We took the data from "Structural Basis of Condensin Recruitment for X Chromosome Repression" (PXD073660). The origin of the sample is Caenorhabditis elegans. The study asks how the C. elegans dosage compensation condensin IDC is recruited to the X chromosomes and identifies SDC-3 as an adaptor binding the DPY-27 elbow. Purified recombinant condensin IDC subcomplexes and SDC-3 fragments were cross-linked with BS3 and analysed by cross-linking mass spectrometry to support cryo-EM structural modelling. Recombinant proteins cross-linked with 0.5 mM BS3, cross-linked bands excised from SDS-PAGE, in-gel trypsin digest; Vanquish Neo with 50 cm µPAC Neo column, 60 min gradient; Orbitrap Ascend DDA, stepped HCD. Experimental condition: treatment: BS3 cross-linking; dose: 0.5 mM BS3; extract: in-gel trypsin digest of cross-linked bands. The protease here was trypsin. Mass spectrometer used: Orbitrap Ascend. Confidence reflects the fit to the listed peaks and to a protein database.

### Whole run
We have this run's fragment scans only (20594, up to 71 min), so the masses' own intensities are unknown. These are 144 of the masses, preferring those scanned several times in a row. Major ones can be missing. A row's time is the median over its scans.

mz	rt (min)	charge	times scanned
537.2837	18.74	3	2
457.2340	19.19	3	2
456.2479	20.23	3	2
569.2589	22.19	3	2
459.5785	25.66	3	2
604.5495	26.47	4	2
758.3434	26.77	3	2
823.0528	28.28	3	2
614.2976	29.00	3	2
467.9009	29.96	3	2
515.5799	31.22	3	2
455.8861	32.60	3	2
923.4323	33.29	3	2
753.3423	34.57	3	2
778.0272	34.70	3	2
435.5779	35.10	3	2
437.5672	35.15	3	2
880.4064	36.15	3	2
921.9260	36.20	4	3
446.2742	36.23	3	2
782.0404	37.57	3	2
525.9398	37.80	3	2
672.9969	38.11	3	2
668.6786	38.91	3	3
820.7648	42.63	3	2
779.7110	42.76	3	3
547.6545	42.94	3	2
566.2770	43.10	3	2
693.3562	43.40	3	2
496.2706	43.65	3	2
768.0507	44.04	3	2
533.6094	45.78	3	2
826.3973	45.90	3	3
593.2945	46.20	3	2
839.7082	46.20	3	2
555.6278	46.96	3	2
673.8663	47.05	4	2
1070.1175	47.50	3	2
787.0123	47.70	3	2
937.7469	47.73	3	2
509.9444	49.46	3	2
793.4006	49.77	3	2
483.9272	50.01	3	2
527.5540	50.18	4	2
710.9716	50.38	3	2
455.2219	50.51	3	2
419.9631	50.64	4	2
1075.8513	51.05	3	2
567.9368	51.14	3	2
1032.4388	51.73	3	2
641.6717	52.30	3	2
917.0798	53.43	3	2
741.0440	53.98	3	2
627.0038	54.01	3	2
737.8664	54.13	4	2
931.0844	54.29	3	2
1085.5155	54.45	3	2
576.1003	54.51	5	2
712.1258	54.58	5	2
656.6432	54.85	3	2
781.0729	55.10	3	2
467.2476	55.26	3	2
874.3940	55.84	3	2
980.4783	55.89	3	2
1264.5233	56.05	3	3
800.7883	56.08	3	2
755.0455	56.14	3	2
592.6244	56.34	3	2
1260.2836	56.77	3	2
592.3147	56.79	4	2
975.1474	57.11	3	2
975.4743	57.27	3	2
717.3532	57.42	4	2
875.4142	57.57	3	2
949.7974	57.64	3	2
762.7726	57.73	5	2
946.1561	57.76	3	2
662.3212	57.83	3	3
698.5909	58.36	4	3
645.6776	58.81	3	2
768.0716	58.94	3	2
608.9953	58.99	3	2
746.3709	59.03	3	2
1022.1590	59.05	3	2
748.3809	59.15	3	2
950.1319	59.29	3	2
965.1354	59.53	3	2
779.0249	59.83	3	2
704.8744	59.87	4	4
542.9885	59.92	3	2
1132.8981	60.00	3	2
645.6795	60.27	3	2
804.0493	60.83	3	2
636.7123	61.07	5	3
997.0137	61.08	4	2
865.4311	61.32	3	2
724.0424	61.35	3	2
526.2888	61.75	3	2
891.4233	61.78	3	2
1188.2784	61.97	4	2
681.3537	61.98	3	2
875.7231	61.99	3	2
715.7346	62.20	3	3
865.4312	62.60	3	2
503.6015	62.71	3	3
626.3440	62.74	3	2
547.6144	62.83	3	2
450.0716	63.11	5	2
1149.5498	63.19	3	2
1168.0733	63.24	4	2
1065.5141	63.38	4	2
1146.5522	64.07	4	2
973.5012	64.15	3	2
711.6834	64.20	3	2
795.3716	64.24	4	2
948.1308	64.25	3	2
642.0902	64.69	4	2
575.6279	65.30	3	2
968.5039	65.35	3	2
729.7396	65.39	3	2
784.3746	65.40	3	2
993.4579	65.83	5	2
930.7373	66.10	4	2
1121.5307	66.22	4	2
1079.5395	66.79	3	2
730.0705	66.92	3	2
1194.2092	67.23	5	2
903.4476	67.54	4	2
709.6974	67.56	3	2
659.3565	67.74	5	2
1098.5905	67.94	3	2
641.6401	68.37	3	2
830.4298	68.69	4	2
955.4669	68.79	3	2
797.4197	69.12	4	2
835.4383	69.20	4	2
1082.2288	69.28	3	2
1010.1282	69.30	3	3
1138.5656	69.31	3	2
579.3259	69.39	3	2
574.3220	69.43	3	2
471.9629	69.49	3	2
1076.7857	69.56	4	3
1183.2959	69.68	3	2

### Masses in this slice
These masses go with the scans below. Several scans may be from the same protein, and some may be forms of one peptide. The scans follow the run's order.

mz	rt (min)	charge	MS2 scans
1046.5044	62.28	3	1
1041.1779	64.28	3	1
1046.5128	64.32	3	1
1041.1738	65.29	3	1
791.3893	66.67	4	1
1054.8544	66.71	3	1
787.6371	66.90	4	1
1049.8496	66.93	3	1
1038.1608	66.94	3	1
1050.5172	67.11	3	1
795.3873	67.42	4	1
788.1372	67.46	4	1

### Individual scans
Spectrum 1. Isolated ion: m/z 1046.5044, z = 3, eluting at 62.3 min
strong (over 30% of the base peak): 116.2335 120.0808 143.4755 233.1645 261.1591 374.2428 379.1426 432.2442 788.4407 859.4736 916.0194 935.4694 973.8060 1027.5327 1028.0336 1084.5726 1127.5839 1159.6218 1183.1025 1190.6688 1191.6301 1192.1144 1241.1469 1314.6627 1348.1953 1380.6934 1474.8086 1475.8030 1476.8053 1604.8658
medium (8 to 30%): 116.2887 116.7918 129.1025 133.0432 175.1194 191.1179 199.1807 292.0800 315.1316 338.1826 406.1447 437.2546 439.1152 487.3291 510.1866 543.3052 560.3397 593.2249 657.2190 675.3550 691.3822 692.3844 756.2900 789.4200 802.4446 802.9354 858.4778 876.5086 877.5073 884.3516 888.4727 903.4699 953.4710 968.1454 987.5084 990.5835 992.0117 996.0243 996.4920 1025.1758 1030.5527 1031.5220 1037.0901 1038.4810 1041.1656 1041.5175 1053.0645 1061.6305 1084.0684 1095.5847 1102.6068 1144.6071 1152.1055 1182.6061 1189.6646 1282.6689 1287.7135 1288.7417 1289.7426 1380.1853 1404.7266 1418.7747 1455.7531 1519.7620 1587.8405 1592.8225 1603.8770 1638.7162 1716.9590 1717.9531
First choice: AFC[Carbamidomethyl]MM[Oxidation]VQSLAINVHDLM[Oxidation]LQDITHVYR, 98%
Protein: Condensin complex subunit 1 (dpy-28, Q9U2M1)
Annotated peaks: y1 = 175.1194, y2 = 338.1826, y3 = 437.2546, y5 = 675.3550, y6 = 788.4407, y7 = 903.4699, y8 = 1031.5220, y9 = 1144.6071, y11 = 1404.7266, y12 = 1519.7620, y15(2+) = 935.4694, y16(2+) = 992.0117, y17(2+) = 1027.5327, y18(2+) = 1084.0684, y19(2+) = 1127.5839, y20(2+) = 1191.6301, y21(2+) = 1241.1469, y22(2+) = 1314.6627, y23(2+) = 1380.1853, y24(3+) = 973.8060, b3 = 379.1426, b4 = 510.1866, b5 = 657.2190, b6 = 756.2900, b7 = 884.3516, y12-64 = 1455.7531, y13-64 = 1592.8225, y19-64(2+) = 1095.5847, y20-64(2+) = 1159.6218, y20-18(2+) = 1182.6061, y20-17(2+) = 1183.1025, y22-64(2+) = 1282.6689, y23-64(2+) = 1348.1953, b5-64 = 593.2249, a2 = 191.1179, parent-64(3+) = 1025.1758, int. C[Carbamidomethyl]MM[Oxidation] = 439.1152, F immonium = 120.0808, C(cam) immonium = 133.0432, y17(2+)+i = 1028.0336, y18(2+)+i = 1084.5726, y23(2+)+i = 1380.6934

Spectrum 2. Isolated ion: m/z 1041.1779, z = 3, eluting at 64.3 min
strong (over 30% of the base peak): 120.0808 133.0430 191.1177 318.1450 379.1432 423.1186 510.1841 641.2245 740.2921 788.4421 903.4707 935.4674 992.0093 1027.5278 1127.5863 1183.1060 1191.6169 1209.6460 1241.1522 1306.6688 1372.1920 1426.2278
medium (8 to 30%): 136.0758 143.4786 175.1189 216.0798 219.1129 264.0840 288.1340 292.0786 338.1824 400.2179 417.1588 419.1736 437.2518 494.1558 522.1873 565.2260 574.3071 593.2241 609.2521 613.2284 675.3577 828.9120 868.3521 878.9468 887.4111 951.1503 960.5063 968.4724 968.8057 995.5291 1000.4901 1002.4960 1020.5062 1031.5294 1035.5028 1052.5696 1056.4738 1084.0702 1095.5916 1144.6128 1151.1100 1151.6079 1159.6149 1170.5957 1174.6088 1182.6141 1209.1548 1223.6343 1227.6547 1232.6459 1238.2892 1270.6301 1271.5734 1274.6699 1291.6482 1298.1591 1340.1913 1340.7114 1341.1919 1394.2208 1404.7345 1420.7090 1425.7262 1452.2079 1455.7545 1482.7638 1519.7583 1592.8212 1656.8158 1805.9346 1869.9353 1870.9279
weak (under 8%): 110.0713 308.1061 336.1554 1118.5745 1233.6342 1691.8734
Relative to scan 1, the neutral mass is about 15.98 Da lighter. The peaks in common include that scan's y12, y15(2+), y16(2+), y17(2+), y18(2+), y19(2+), y20(2+) and y21(2+). Shifted by that mass, divided by the ion's charge: scan 1's b5 to 641.2245, b7 to 868.3521, y22(2+) to 1306.6688, y23(2+) to 1372.1920, y24(3+) to 968.4724.
First choice: AFC[Carbamidomethyl]MMVQSLAINVHDLM[Oxidation]LQDITHVYR, 99%
Protein: Condensin complex subunit 1 (dpy-28, Q9U2M1)
Annotated peaks: y1 = 175.1189, y2 = 338.1824, y3 = 437.2518, y4 = 574.3071, y5 = 675.3577, y6 = 788.4421, y7 = 903.4707, y8 = 1031.5294, y9 = 1144.6128, y10 = 1291.6482, y11 = 1404.7345, y12 = 1519.7583, y13 = 1656.8158, y13(2+) = 828.9120, y15 = 1869.9353, y15(2+) = 935.4674, y16(2+) = 992.0093, y17(2+) = 1027.5278, y18(2+) = 1084.0702, y19(2+) = 1127.5863, y20(2+) = 1191.6169, y21(2+) = 1241.1522, y22(2+) = 1306.6688, y23(2+) = 1372.1920, y24(2+) = 1452.2079, y24(3+) = 968.4724, b2 = 219.1129, b3 = 379.1432, b4 = 510.1841, b5 = 641.2245, b6 = 740.2921, b7 = 868.3521, y10-64 = 1227.6547, y12-64 = 1455.7545, y13-64 = 1592.8212, y15-64 = 1805.9346, y17-64(2+) = 995.5291, y19-64(2+) = 1095.5916, y19-18(2+) = 1118.5745, y20-64(2+) = 1159.6149, y20-18(2+) = 1182.6141, y20-17(2+) = 1183.1060, y21-64(2+) = 1209.1548, y21-17(2+) = 1232.6459, y22-64(2+) = 1274.6699, y22-17(2+) = 1298.1591, y23-64(2+) = 1340.1913, a2 = 191.1177, a5 = 613.2284, parent-17(3+) = 1035.5028, int. C[Carbamidomethyl]M-28 = 264.0840, int. C[Carbamidomethyl]M = 292.0786, int. FC[Carbamidomethyl] = 308.1061, int. QSLA = 400.2179, int. C[Carbamidomethyl]MM = 423.1186, int. C[Carbamidomethyl]MMV = 522.1873, H immonium = 110.0713, F immonium = 120.0808, C(cam) immonium = 133.0430, Y immonium = 136.0758, y24(3+)+i = 968.8057, y21-64(2+)+i = 1209.6460, y15+i = 1870.9279
Looks chimeric with: STFLSEQQLYLPTLGIENKPHVAFEM[Oxidation]GLLGNSGMFFK, charge 4, m/z 1040.78; its peaks: b3 = 336.1554, y8 = 887.4111, y9 = 1000.4901, y11 = 1170.5957

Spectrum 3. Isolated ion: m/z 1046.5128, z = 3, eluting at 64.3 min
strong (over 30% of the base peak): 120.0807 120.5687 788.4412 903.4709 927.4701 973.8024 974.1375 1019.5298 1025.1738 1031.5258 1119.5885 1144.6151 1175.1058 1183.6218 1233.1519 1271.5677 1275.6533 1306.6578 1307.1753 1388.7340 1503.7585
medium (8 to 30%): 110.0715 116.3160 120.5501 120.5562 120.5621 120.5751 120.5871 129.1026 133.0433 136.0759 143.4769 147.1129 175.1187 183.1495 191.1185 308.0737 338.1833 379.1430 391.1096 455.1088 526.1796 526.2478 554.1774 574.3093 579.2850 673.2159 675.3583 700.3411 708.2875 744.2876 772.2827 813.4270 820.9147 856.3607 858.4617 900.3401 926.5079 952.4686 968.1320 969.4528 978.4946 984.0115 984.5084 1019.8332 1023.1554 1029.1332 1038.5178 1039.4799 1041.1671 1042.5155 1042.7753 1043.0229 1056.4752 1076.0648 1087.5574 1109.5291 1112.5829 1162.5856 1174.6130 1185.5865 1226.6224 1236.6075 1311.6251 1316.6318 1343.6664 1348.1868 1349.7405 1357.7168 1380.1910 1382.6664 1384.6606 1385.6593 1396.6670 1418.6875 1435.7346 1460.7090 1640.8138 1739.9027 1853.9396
The same precursor as scan 1, but 2 min later. A modification may sit on another residue here, which would move the fragments between the two sites. The peaks in common include that scan's y2, y5, y6, y7, y8, y9, y23(2+) and y24(3+).
First choice: AFC[Carbamidomethyl]M[Oxidation]M[Oxidation]VQSLAINVHDLMLQDITHVYR, 90%
Protein: Condensin complex subunit 1 (dpy-28, Q9U2M1)
Annotated peaks: y1 = 175.1187, y2 = 338.1833, y4 = 574.3093, y5 = 675.3583, y6 = 788.4412, y7 = 903.4709, y8 = 1031.5258, y9 = 1144.6151, y10 = 1275.6533, y11 = 1388.7340, y12 = 1503.7585, y13 = 1640.8138, y13(2+) = 820.9147, y14 = 1739.9027, y15 = 1853.9396, y15(2+) = 927.4701, y16(2+) = 984.0115, y17(2+) = 1019.5298, y18(2+) = 1076.0648, y19(2+) = 1119.5885, y20(2+) = 1183.6218, y21(2+) = 1233.1519, y22(2+) = 1306.6578, y23(2+) = 1380.1910, y24(3+) = 973.8024, b3 = 379.1430, b4 = 526.1796, b5 = 673.2159, b6 = 772.2827, b7 = 900.3401, y20-18(2+) = 1174.6130, y20-17(2+) = 1175.1058, y23-64(2+) = 1348.1868, b6-64 = 708.2875, a2 = 191.1185, a6 = 744.2876, parent-64(3+) = 1025.1738, int. C[Carbamidomethyl]M[Oxidation] = 308.0737, int. C[Carbamidomethyl]M[Oxidation]M[Oxidation] = 455.1088, int. C[Carbamidomethyl]M[Oxidation]M[Oxidation]V = 554.1774, H immonium = 110.0715, F immonium = 120.0807, C(cam) immonium = 133.0433, Y immonium = 136.0759, y24(3+)+i = 974.1375, y16(2+)+i = 984.5084

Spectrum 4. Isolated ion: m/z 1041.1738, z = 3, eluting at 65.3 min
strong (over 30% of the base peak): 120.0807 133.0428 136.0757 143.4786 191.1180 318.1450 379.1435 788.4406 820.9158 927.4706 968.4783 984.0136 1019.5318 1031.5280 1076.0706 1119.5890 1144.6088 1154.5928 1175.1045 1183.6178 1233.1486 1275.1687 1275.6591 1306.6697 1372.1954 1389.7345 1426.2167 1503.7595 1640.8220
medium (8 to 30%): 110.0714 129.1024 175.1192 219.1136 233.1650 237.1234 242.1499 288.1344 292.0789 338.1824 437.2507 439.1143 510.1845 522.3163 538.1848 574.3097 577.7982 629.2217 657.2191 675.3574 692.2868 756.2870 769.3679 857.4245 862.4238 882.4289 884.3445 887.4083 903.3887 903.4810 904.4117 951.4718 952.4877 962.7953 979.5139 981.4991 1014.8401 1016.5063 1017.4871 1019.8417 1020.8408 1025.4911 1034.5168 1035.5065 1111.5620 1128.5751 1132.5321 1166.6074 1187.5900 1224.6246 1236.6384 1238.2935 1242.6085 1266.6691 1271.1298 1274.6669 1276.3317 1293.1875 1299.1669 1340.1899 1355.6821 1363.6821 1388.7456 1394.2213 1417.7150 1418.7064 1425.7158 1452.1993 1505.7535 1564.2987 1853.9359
Same precursor as scan 2. A modification may sit on another residue here, which would move the fragments between the two sites. Recurring here: that scan's y5, y6, y8, y9, y22(2+), y23(2+), y24(2+) and y24(3+).
First choice: AFC[Carbamidomethyl]MM[Oxidation]VQSLAINVHDLMLQDITHVYR, 99%
Protein: Condensin complex subunit 1 (dpy-28, Q9U2M1)
Annotated peaks: y1 = 175.1192, y2 = 338.1824, y3 = 437.2507, y4 = 574.3097, y5 = 675.3574, y6 = 788.4406, y8 = 1031.5280, y9 = 1144.6088, y10 = 1275.6591, y11 = 1388.7456, y12 = 1503.7595, y13 = 1640.8220, y13(2+) = 820.9158, y15 = 1853.9359, y15(2+) = 927.4706, y16(2+) = 984.0136, y17(2+) = 1019.5318, y18(2+) = 1076.0706, y19(2+) = 1119.5890, y20(2+) = 1183.6178, y21(2+) = 1233.1486, y22(2+) = 1306.6697, y23(2+) = 1372.1954, y24(2+) = 1452.1993, y24(3+) = 968.4783, b2 = 219.1136, b3 = 379.1435, b4 = 510.1845, b5 = 657.2191, b6 = 756.2870, b7 = 884.3445, y20-17(2+) = 1175.1045, y22-64(2+) = 1274.6669, y23-64(2+) = 1340.1899, y23-17(2+) = 1363.6821, b6-64 = 692.2868, a2 = 191.1180, a5 = 629.2217, parent-64(3+) = 1019.8417, parent-17(3+) = 1035.5065, int. LQ = 242.1499, int. C[Carbamidomethyl]M = 292.0789, int. C[Carbamidomethyl]MM[Oxidation] = 439.1143, int. C[Carbamidomethyl]MM[Oxidation]V = 538.1848, H immonium = 110.0714, F immonium = 120.0807, C(cam) immonium = 133.0428, Y immonium = 136.0757, y22-64(2+)+i = 1275.1687

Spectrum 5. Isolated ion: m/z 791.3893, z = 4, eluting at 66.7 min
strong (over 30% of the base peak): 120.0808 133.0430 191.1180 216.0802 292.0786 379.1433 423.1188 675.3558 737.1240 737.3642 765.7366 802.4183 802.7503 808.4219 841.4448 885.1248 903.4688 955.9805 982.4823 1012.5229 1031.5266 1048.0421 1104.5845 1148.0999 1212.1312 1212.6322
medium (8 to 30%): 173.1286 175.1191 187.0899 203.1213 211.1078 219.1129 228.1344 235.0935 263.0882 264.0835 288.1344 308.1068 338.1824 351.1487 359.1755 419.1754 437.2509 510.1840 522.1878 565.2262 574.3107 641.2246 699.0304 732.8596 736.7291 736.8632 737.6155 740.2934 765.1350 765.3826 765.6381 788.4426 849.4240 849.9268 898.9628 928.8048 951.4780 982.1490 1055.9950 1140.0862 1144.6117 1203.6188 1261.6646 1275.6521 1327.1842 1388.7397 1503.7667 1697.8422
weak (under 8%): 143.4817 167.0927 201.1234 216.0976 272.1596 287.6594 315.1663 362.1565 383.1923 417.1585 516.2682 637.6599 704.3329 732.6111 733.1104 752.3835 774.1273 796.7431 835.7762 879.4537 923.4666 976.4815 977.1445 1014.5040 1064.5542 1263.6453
Compared with scan 3, this peptide measures about 25.01 Da heavier. The peaks in common include that scan's y5, y6, y7, y8, y9, y10, y11 and y12. Shifted by that mass, divided by the ion's charge: scan 3's y24(3+) to 982.1490.
First choice: AFC[Carbamidomethyl]MMVQSLAINVH[Carbamidomethyl]DLMLQDITHVYR, 90%
Protein: Condensin complex subunit 1 (dpy-28, Q9U2M1)
Annotated peaks: y1 = 175.1191, y2 = 338.1824, y3 = 437.2509, y4 = 574.3107, y4(2+) = 287.6594, y5 = 675.3558, y6 = 788.4426, y7 = 903.4688, y8 = 1031.5266, y8(2+) = 516.2682, y9 = 1144.6117, y10 = 1275.6521, y11 = 1388.7397, y12 = 1503.7667, y12(2+) = 752.3835, y13 = 1697.8422, y13(2+) = 849.4240, y14(2+) = 898.9628, y15(2+) = 955.9805, y15(3+) = 637.6599, y16(2+) = 1012.5229, y17(2+) = 1048.0421, y17(3+) = 699.0304, y18(2+) = 1104.5845, y18(3+) = 736.7291, y19(2+) = 1148.0999, y19(3+) = 765.7366, y20(2+) = 1212.1312, y20(3+) = 808.4219, y21(2+) = 1261.6646, y21(3+) = 841.4448, y22(2+) = 1327.1842, y22(3+) = 885.1248, y23(3+) = 928.8048, y24(3+) = 982.1490, y24(4+) = 736.8632, b2 = 219.1129, b3 = 379.1433, b4 = 510.1840, b5 = 641.2246, b6 = 740.2934, y8-17 = 1014.5040, y20-17(2+) = 1203.6188, a2 = 191.1180, a3 = 351.1487, int. SL-28 = 173.1286, int. SL = 201.1234, int. QS = 216.0976, int. VQ = 228.1344, int. MM-28 = 235.0935, int. MM = 263.0882, int. C[Carbamidomethyl]M-28 = 264.0835, int. SLA = 272.1596, int. C[Carbamidomethyl]M = 292.0786, int. FC[Carbamidomethyl] = 308.1068, int. VQS = 315.1663, int. MVQ = 359.1755, int. MMV = 362.1565, int. C[Carbamidomethyl]MM = 423.1188, int. C[Carbamidomethyl]MMV = 522.1878, F immonium = 120.0808, C(cam) immonium = 133.0430, y13(2+)+i = 849.9268, y24(3+)+i = 982.4823, y20(2+)+i = 1212.6322

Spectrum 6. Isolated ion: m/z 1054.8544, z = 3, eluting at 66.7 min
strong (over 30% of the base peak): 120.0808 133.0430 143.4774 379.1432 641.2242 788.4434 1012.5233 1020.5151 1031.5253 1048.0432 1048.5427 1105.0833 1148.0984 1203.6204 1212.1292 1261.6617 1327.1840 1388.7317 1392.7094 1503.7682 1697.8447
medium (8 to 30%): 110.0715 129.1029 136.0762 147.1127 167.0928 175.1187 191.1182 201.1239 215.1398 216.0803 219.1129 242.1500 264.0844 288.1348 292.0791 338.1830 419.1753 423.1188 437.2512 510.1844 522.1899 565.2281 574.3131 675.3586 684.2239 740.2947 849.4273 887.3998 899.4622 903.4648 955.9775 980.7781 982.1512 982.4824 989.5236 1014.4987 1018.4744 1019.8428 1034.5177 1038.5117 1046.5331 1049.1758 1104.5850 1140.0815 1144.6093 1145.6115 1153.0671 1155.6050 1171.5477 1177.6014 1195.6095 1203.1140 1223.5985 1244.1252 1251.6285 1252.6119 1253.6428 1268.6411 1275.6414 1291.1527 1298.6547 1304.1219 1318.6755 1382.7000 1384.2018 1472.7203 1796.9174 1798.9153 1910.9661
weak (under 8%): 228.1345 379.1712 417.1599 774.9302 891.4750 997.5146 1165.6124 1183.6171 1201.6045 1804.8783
The same neutral mass as scan 5, in a different charge state and at about the same time. The peaks in common include that scan's y16(2+), y17(2+), y18(2+), y19(2+), y20(2+), y21(2+), y22(2+) and y24(3+).
First choice: AFC[Carbamidomethyl]MMVQSLAINVH[Carbamidomethyl]DLMLQDITHVYR, 90%
Protein: Condensin complex subunit 1 (dpy-28, Q9U2M1)
Annotated peaks: y1 = 175.1187, y2 = 338.1830, y3 = 437.2512, y4 = 574.3131, y5 = 675.3586, y6 = 788.4434, y7 = 903.4648, y8 = 1031.5253, y9 = 1144.6093, y10 = 1275.6414, y11 = 1388.7317, y12 = 1503.7682, y13 = 1697.8447, y13(2+) = 849.4273, y14 = 1796.9174, y15 = 1910.9661, y15(2+) = 955.9775, y16(2+) = 1012.5233, y17(2+) = 1048.0432, y18(2+) = 1104.5850, y19(2+) = 1148.0984, y20(2+) = 1212.1292, y21(2+) = 1261.6617, y22(2+) = 1327.1840, y23(2+) = 1392.7094, y24(2+) = 1472.7203, y24(3+) = 982.1512, b2 = 219.1129, b3 = 379.1432, b4 = 510.1844, b5 = 641.2242, b6 = 740.2947, y8-17 = 1014.4987, y20-18(2+) = 1203.1140, y20-17(2+) = 1203.6204, y22-17(2+) = 1318.6755, y23-17(2+) = 1384.2018, a2 = 191.1182, parent-17(3+) = 1049.1758, int. SL = 201.1239, int. IT = 215.1398, int. VQ = 228.1345, int. LQ = 242.1500, int. C[Carbamidomethyl]M-28 = 264.0844, int. C[Carbamidomethyl]M = 292.0791, int. C[Carbamidomethyl]MM = 423.1188, int. C[Carbamidomethyl]MMV = 522.1899, H immonium = 110.0715, F immonium = 120.0808, C(cam) immonium = 133.0430, Y immonium = 136.0762, y24(3+)+i = 982.4824, y17(2+)+i = 1048.5427, y18(2+)+i = 1105.0833, y9+i = 1145.6115

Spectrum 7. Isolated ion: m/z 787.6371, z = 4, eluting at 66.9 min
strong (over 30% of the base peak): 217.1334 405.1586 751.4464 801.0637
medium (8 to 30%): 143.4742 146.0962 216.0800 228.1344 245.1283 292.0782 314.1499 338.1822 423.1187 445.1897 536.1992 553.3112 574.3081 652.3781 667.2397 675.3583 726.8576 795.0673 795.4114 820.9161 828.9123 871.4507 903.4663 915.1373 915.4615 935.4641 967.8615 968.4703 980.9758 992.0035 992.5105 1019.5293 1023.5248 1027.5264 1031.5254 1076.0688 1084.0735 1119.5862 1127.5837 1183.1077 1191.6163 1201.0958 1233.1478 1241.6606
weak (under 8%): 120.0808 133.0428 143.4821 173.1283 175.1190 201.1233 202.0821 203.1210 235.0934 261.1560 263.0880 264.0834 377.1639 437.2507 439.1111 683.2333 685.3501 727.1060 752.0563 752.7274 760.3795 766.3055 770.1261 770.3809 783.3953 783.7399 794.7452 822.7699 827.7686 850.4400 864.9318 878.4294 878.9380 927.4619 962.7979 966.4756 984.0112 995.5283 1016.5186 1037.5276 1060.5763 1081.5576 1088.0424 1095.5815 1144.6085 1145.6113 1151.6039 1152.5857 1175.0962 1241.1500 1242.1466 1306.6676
Compared with scan 3, the neutral mass is about 10.00 Da heavier. Shared peaks include that scan's y1, y2, y4, y5, y7, y8, y9 and y22(2+).
First choice: [Delta:H(2)C(2)]-AFC[Carbamidomethyl]MMVQSLAINVHDLM[Oxidation]LQDITHVYR, 85%; or another sequence or form, 15%
Protein: Condensin complex subunit 1 (dpy-28, Q9U2M1)
Annotated peaks: y1 = 175.1190, y2 = 338.1822, y3 = 437.2507, y4 = 574.3081, y5 = 675.3583, y7 = 903.4663, y8 = 1031.5254, y9 = 1144.6085, y12(2+) = 760.3795, y13(2+) = 828.9123, y15(2+) = 935.4641, y16(2+) = 992.0035, y17(2+) = 1027.5264, y17(3+) = 685.3501, y18(2+) = 1084.0735, y19(2+) = 1127.5837, y19(3+) = 752.0563, y20(2+) = 1191.6163, y20(3+) = 794.7452, y21(2+) = 1241.1500, y21(3+) = 827.7686, y22(2+) = 1306.6676, y22(3+) = 871.4507, y24(3+) = 968.4703, b2 = 245.1283, b3 = 405.1586, b4 = 536.1992, b5 = 667.2397, b6 = 766.3055, y17-64(2+) = 995.5283, y19-64(2+) = 1095.5815, y20-17(2+) = 1183.1077, a2 = 217.1334, a3 = 377.1639, int. SL-28 = 173.1283, int. SL = 201.1233, int. VQ = 228.1344, int. MM-28 = 235.0934, int. MM = 263.0880, int. C[Carbamidomethyl]M-28 = 264.0834, int. C[Carbamidomethyl]M = 292.0782, int. C[Carbamidomethyl]MM = 423.1187, F immonium = 120.0808, C(cam) immonium = 133.0428, y16(2+)+i = 992.5105, y9+i = 1145.6113, y21(2+)+i = 1241.6606

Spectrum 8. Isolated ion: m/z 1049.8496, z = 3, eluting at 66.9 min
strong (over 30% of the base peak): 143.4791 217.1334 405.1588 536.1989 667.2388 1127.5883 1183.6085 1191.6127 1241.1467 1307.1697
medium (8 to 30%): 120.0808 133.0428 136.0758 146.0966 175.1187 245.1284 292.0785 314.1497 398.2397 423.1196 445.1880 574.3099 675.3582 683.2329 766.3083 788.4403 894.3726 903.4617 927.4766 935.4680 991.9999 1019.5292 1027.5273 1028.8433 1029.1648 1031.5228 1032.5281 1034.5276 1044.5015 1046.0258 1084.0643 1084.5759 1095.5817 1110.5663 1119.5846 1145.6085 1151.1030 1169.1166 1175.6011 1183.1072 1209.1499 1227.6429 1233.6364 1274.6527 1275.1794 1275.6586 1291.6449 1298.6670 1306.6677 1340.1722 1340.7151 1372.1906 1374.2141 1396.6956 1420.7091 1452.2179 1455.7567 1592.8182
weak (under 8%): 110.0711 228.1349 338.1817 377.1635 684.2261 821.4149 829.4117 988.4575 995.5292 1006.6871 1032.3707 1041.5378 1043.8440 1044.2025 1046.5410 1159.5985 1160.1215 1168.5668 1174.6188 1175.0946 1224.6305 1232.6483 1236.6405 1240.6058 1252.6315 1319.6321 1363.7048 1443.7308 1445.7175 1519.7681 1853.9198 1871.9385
Same neutral mass as scan 7, at another charge and at about the same time. Shared peaks include scan 7's y15(2+), y16(2+), y17(2+), y18(2+), y19(2+), y20(2+), y21(2+) and y22(2+).
First choice: [Delta:H(2)C(2)]-AFC[Carbamidomethyl]MMVQSLAINVHDLM[Oxidation]LQDITHVYR, 90%
Protein: Condensin complex subunit 1 (dpy-28, Q9U2M1)
Annotated peaks: y1 = 175.1187, y2 = 338.1817, y4 = 574.3099, y5 = 675.3582, y6 = 788.4403, y7 = 903.4617, y8 = 1031.5228, y10 = 1291.6449, y12 = 1519.7681, y15(2+) = 935.4680, y16(2+) = 991.9999, y17(2+) = 1027.5273, y18(2+) = 1084.0643, y19(2+) = 1127.5883, y20(2+) = 1191.6127, y21(2+) = 1241.1467, y22(2+) = 1306.6677, y23(2+) = 1372.1906, b2 = 245.1284, b3 = 405.1588, b4 = 536.1989, b5 = 667.2388, b6 = 766.3083, b7 = 894.3726, y10-64 = 1227.6429, y12-64 = 1455.7567, y13-64 = 1592.8182, y17-64(2+) = 995.5292, y19-64(2+) = 1095.5817, y20-17(2+) = 1183.1072, y21-64(2+) = 1209.1499, a2 = 217.1334, a3 = 377.1635, parent-18(3+) = 1043.8440, int. VQ = 228.1349, int. C[Carbamidomethyl]M = 292.0785, int. AINV = 398.2397, int. C[Carbamidomethyl]MM = 423.1196, H immonium = 110.0711, F immonium = 120.0808, C(cam) immonium = 133.0428, Y immonium = 136.0758, y8+i = 1032.5281, y20-17(2+)+i = 1183.6085, y22(2+)+i = 1307.1697

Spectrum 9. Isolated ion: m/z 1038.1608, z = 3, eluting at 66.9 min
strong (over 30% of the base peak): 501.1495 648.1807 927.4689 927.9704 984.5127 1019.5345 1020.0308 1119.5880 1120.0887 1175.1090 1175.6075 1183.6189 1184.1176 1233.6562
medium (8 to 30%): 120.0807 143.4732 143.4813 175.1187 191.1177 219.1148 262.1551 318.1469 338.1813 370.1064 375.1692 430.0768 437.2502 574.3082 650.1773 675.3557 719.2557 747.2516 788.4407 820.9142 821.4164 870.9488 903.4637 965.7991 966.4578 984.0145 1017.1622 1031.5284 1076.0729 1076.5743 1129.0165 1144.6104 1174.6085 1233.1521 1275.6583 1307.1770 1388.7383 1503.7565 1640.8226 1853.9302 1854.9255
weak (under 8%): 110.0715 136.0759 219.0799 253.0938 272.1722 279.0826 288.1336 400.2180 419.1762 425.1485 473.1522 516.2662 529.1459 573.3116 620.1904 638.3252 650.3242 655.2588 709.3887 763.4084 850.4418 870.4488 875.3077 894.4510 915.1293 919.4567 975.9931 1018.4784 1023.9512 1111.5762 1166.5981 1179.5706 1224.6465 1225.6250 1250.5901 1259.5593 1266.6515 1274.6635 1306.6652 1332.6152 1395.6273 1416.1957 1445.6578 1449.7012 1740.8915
Against scan 4, this peptide measures about 9.04 Da lighter. Shared peaks include that scan's y15(2+), y16(2+), y17(2+), y18(2+), y19(2+), y20(2+), y21(2+) and y22(2+). Moved by the same mass: that scan's b3 to 370.1064, b4 to 501.1495, b5 to 648.1807, b6 to 747.2516, b7 to 875.3077.
First choice: AFC[Trioxidation]MM[Oxidation]VQSLAINVHDLMLQDITHVYR, 90%
Protein: Condensin complex subunit 1 (dpy-28, Q9U2M1)
Annotated peaks: y1 = 175.1187, y2 = 338.1813, y3 = 437.2502, y4 = 574.3082, y5 = 675.3557, y6 = 788.4407, y7 = 903.4637, y8 = 1031.5284, y8(2+) = 516.2662, y9 = 1144.6104, y10 = 1275.6583, y10(2+) = 638.3252, y11 = 1388.7383, y12 = 1503.7565, y13 = 1640.8226, y13(2+) = 820.9142, y14(2+) = 870.4488, y15 = 1853.9302, y15(2+) = 927.4689, y16(2+) = 984.0145, y17(2+) = 1019.5345, y18(2+) = 1076.0729, y19(2+) = 1119.5880, y20(2+) = 1183.6189, y21(2+) = 1233.1521, y22(2+) = 1306.6652, y23(3+) = 915.1293, b2 = 219.1148, b3 = 370.1064, b4 = 501.1495, b5 = 648.1807, b6 = 747.2516, b7 = 875.3077, b11 = 1259.5593, y20-18(2+) = 1174.6085, y20-17(2+) = 1175.1090, y21-17(2+) = 1224.6465, y22-64(2+) = 1274.6635, a2 = 191.1177, a4 = 473.1522, a5 = 620.1904, a6 = 719.2557, int. HD = 253.0938, int. MM[Oxidation] = 279.0826, int. M[Oxidation]VQ = 375.1692, int. QSLA = 400.2180, int. C[Trioxidation]MM[Oxidation] = 430.0768, int. C[Trioxidation]MM[Oxidation]V = 529.1459, H immonium = 110.0715, F immonium = 120.0807, Y immonium = 136.0759, y13(2+)+i = 821.4164, y14(2+)+i = 870.9488, y15(2+)+i = 927.9704, y16(2+)+i = 984.5127, y17(2+)+i = 1020.0308, y18(2+)+i = 1076.5743, y19(2+)+i = 1120.0887, y20-17(2+)+i = 1175.6075, y20(2+)+i = 1184.1176, y21(2+)+i = 1233.6562, y15+i = 1854.9255

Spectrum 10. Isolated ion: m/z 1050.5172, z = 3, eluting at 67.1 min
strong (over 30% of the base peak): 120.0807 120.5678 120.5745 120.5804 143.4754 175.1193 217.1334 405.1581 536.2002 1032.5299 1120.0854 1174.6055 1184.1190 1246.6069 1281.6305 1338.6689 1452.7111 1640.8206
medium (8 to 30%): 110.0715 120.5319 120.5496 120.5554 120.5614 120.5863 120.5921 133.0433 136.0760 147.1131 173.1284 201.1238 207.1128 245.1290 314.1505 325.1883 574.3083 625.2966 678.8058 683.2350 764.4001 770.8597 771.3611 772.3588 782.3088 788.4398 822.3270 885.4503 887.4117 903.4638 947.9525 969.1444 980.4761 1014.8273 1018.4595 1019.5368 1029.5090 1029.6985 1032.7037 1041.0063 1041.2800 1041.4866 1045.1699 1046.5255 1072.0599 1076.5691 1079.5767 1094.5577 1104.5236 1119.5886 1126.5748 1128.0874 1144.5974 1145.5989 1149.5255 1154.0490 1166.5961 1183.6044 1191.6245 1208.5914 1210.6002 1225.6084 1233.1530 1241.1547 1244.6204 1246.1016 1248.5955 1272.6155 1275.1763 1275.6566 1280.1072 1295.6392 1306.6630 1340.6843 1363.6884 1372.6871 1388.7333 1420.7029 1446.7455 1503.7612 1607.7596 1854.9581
Against scan 3, the neutral mass is about 12.01 Da heavier. Shared peaks include scan 3's y11, y12, y13, y17(2+), y19(2+), y20(2+), y21(2+) and y22(2+).
First choice: [Dimethyl]-AFC[Carbamidomethyl]MM[Oxidation]VQSLAINVHDLMLQDITHVYR, 55%; or [Dimethyl]-AFC[Carbamidomethyl]M[Oxidation]MVQSLAINVHDLMLQDITHVYR, 30%
The site of the modification is ambiguous.
Protein: Condensin complex subunit 1 (dpy-28, Q9U2M1)
Annotated peaks under the best match: y1 = 175.1193, y4 = 574.3083, y6 = 788.4398, y7 = 903.4638, y9 = 1144.5974, y10 = 1275.6566, y11 = 1388.7333, y12 = 1503.7612, y13 = 1640.8206, y17(2+) = 1019.5368, y19(2+) = 1119.5886, y20(2+) = 1183.6044, y21(2+) = 1233.1530, y22(2+) = 1306.6630, y7-18 = 885.4503, y20-18(2+) = 1174.6055, y23-17(2+) = 1363.6884, b22-17(2+) = 1280.1072, H immonium = 110.0715, F immonium = 120.0807, C(cam) immonium = 133.0433, Y immonium = 136.0760, y19(2+)+i = 1120.0854, y9+i = 1145.5989

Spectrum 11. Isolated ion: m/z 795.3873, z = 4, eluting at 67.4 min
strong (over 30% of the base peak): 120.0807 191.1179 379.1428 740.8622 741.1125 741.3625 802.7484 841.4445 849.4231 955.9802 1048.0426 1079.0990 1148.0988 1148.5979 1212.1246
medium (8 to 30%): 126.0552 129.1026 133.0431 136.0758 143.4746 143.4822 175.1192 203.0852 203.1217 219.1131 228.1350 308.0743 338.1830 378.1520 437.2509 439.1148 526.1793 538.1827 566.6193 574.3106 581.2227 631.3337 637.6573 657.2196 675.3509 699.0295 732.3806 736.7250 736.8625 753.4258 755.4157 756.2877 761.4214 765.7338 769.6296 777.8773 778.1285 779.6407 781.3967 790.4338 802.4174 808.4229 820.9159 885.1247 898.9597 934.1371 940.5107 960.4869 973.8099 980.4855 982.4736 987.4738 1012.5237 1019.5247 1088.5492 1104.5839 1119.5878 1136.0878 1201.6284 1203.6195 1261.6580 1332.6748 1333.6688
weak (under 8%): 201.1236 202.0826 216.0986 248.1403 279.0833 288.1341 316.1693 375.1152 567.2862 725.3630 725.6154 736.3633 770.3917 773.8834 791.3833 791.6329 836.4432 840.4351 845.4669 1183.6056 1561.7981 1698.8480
Compared with scan 3, this peptide measures about 41.00 Da heavier. Shared peaks include scan 3's b3, b4, y1 and y2. Shifted by that mass, divided by the ion's charge: scan 3's y24(3+) to 987.4738.
First choice: AFC[Carbamidomethyl]M[Oxidation]MVQSLAINVHDLMLQDITH[Carbamidomethyl]VYR, 80%; or AFC[Carbamidomethyl]MM[Oxidation]VQSLAINVHDLMLQDITH[Carbamidomethyl]VYR, 10%
The site of the modification is ambiguous.
Protein: Condensin complex subunit 1 (dpy-28, Q9U2M1)
Annotated peaks under the best match: y1 = 175.1192, y2 = 338.1830, y3 = 437.2509, y4 = 631.3337, y4(2+) = 316.1693, y5 = 732.3806, y6 = 845.4669, y7 = 960.4869, y8 = 1088.5492, y9 = 1201.6284, y10 = 1332.6748, y13(2+) = 849.4231, y13(3+) = 566.6193, y14(2+) = 898.9597, y15(2+) = 955.9802, y15(3+) = 637.6573, y16(2+) = 1012.5237, y16(3+) = 675.3509, y17(2+) = 1048.0426, y17(3+) = 699.0295, y18(2+) = 1104.5839, y18(3+) = 736.7250, y19(2+) = 1148.0988, y19(3+) = 765.7338, y20(2+) = 1212.1246, y20(3+) = 808.4229, y21(2+) = 1261.6580, y21(3+) = 841.4445, y22(3+) = 885.1247, y23(3+) = 934.1371, y24(3+) = 987.4738, y24(4+) = 740.8622, b2 = 219.1131, b3 = 379.1428, b4 = 526.1793, b5 = 657.2196, b6 = 756.2877, y20-17(2+) = 1203.6195, a2 = 191.1179, int. SL = 201.1236, int. QS = 216.0986, int. VQ = 228.1350, int. M[Oxidation]M = 279.0833, int. C[Carbamidomethyl]M[Oxidation] = 308.0743, int. M[Oxidation]MV = 378.1520, int. C[Carbamidomethyl]M[Oxidation]M = 439.1148, int. C[Carbamidomethyl]M[Oxidation]MV = 538.1827, F immonium = 120.0807, C(cam) immonium = 133.0431, Y immonium = 136.0758, y24(4+)+i = 741.1125, y24(4+)+2i = 741.3625, y19(2+)+i = 1148.5979, y10+i = 1333.6688

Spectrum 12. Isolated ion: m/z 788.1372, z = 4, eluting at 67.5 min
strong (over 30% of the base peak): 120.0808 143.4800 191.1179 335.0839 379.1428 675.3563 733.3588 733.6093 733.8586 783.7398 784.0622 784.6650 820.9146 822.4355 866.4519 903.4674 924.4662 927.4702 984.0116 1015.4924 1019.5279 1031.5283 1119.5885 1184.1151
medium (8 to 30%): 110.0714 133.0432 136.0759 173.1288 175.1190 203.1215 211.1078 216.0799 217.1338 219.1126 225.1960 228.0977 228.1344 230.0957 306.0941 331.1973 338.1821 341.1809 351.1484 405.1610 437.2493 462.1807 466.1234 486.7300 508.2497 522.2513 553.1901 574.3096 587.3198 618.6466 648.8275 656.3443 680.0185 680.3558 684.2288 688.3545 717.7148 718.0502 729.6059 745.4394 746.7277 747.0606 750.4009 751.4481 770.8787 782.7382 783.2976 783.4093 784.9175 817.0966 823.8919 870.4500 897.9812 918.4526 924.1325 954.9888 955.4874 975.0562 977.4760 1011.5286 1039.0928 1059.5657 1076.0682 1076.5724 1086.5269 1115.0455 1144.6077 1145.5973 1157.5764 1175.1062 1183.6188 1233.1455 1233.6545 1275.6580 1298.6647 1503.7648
Compared with scan 3, the neutral mass is about 12.00 Da heavier. Recurring here: that scan's y13(2+), y15(2+), y16(2+), y17(2+), y18(2+), y19(2+), y20(2+) and y21(2+).
First choice: [Dimethyl]-AFC[Carbamidomethyl]M[Oxidation]MVQSLAINVHDLMLQDITHVYR, 55%; or [Dimethyl]-AFC[Carbamidomethyl]MM[Oxidation]VQSLAINVHDLMLQDITHVYR, 35%
The site of the modification is ambiguous.
Protein: Condensin complex subunit 1 (dpy-28, Q9U2M1)
Annotated peaks under the best match: y1 = 175.1190, y2 = 338.1821, y3 = 437.2493, y4 = 574.3096, y5 = 675.3563, y7 = 903.4674, y8 = 1031.5283, y9 = 1144.6077, y10 = 1275.6580, y12 = 1503.7648, y13(2+) = 820.9146, y14(2+) = 870.4500, y15(2+) = 927.4702, y15(3+) = 618.6466, y16(2+) = 984.0116, y16(3+) = 656.3443, y17(2+) = 1019.5279, y17(3+) = 680.0185, y18(2+) = 1076.0682, y18(3+) = 717.7148, y19(2+) = 1119.5885, y19(3+) = 746.7277, y20(2+) = 1183.6188, y21(2+) = 1233.1455, y21(3+) = 822.4355, y22(2+) = 1298.6647, b14(2+) = 823.8919, y15-18(2+) = 918.4526, y20-17(2+) = 1175.1062, b19-18(2+) = 1115.0455, H immonium = 110.0714, F immonium = 120.0808, C(cam) immonium = 133.0432, Y immonium = 136.0759, y17(3+)+i = 680.3558, y18(3+)+i = 718.0502, y18(2+)+i = 1076.5724, y20(2+)+i = 1184.1151, y21(2+)+i = 1233.6545

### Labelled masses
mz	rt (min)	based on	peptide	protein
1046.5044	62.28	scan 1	AFC[Carbamidomethyl]MM[Oxidation]VQSLAINVHDLM[Oxidation]LQDITHVYR	dpy-28
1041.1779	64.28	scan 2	AFC[Carbamidomethyl]MMVQSLAINVHDLM[Oxidation]LQDITHVYR	dpy-28
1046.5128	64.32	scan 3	AFC[Carbamidomethyl]M[Oxidation]M[Oxidation]VQSLAINVHDLMLQDITHVYR	dpy-28
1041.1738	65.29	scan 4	AFC[Carbamidomethyl]MM[Oxidation]VQSLAINVHDLMLQDITHVYR	dpy-28
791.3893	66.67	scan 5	AFC[Carbamidomethyl]MMVQSLAINVH[Carbamidomethyl]DLMLQDITHVYR	dpy-28
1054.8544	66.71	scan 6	AFC[Carbamidomethyl]MMVQSLAINVH[Carbamidomethyl]DLMLQDITHVYR	dpy-28
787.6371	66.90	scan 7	[Delta:H(2)C(2)]-AFC[Carbamidomethyl]MMVQSLAINVHDLM[Oxidation]LQDITHVYR	dpy-28
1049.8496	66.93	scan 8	[Delta:H(2)C(2)]-AFC[Carbamidomethyl]MMVQSLAINVHDLM[Oxidation]LQDITHVYR	dpy-28
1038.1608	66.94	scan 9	AFC[Trioxidation]MM[Oxidation]VQSLAINVHDLMLQDITHVYR	dpy-28
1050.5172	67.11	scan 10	[Dimethyl]-AFC[Carbamidomethyl]MM[Oxidation]VQSLAINVHDLMLQDITHVYR (site uncertain)	dpy-28
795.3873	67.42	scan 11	AFC[Carbamidomethyl]M[Oxidation]MVQSLAINVHDLMLQDITH[Carbamidomethyl]VYR (site uncertain)	dpy-28
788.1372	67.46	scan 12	[Dimethyl]-AFC[Carbamidomethyl]M[Oxidation]MVQSLAINVHDLMLQDITHVYR (site uncertain)	dpy-28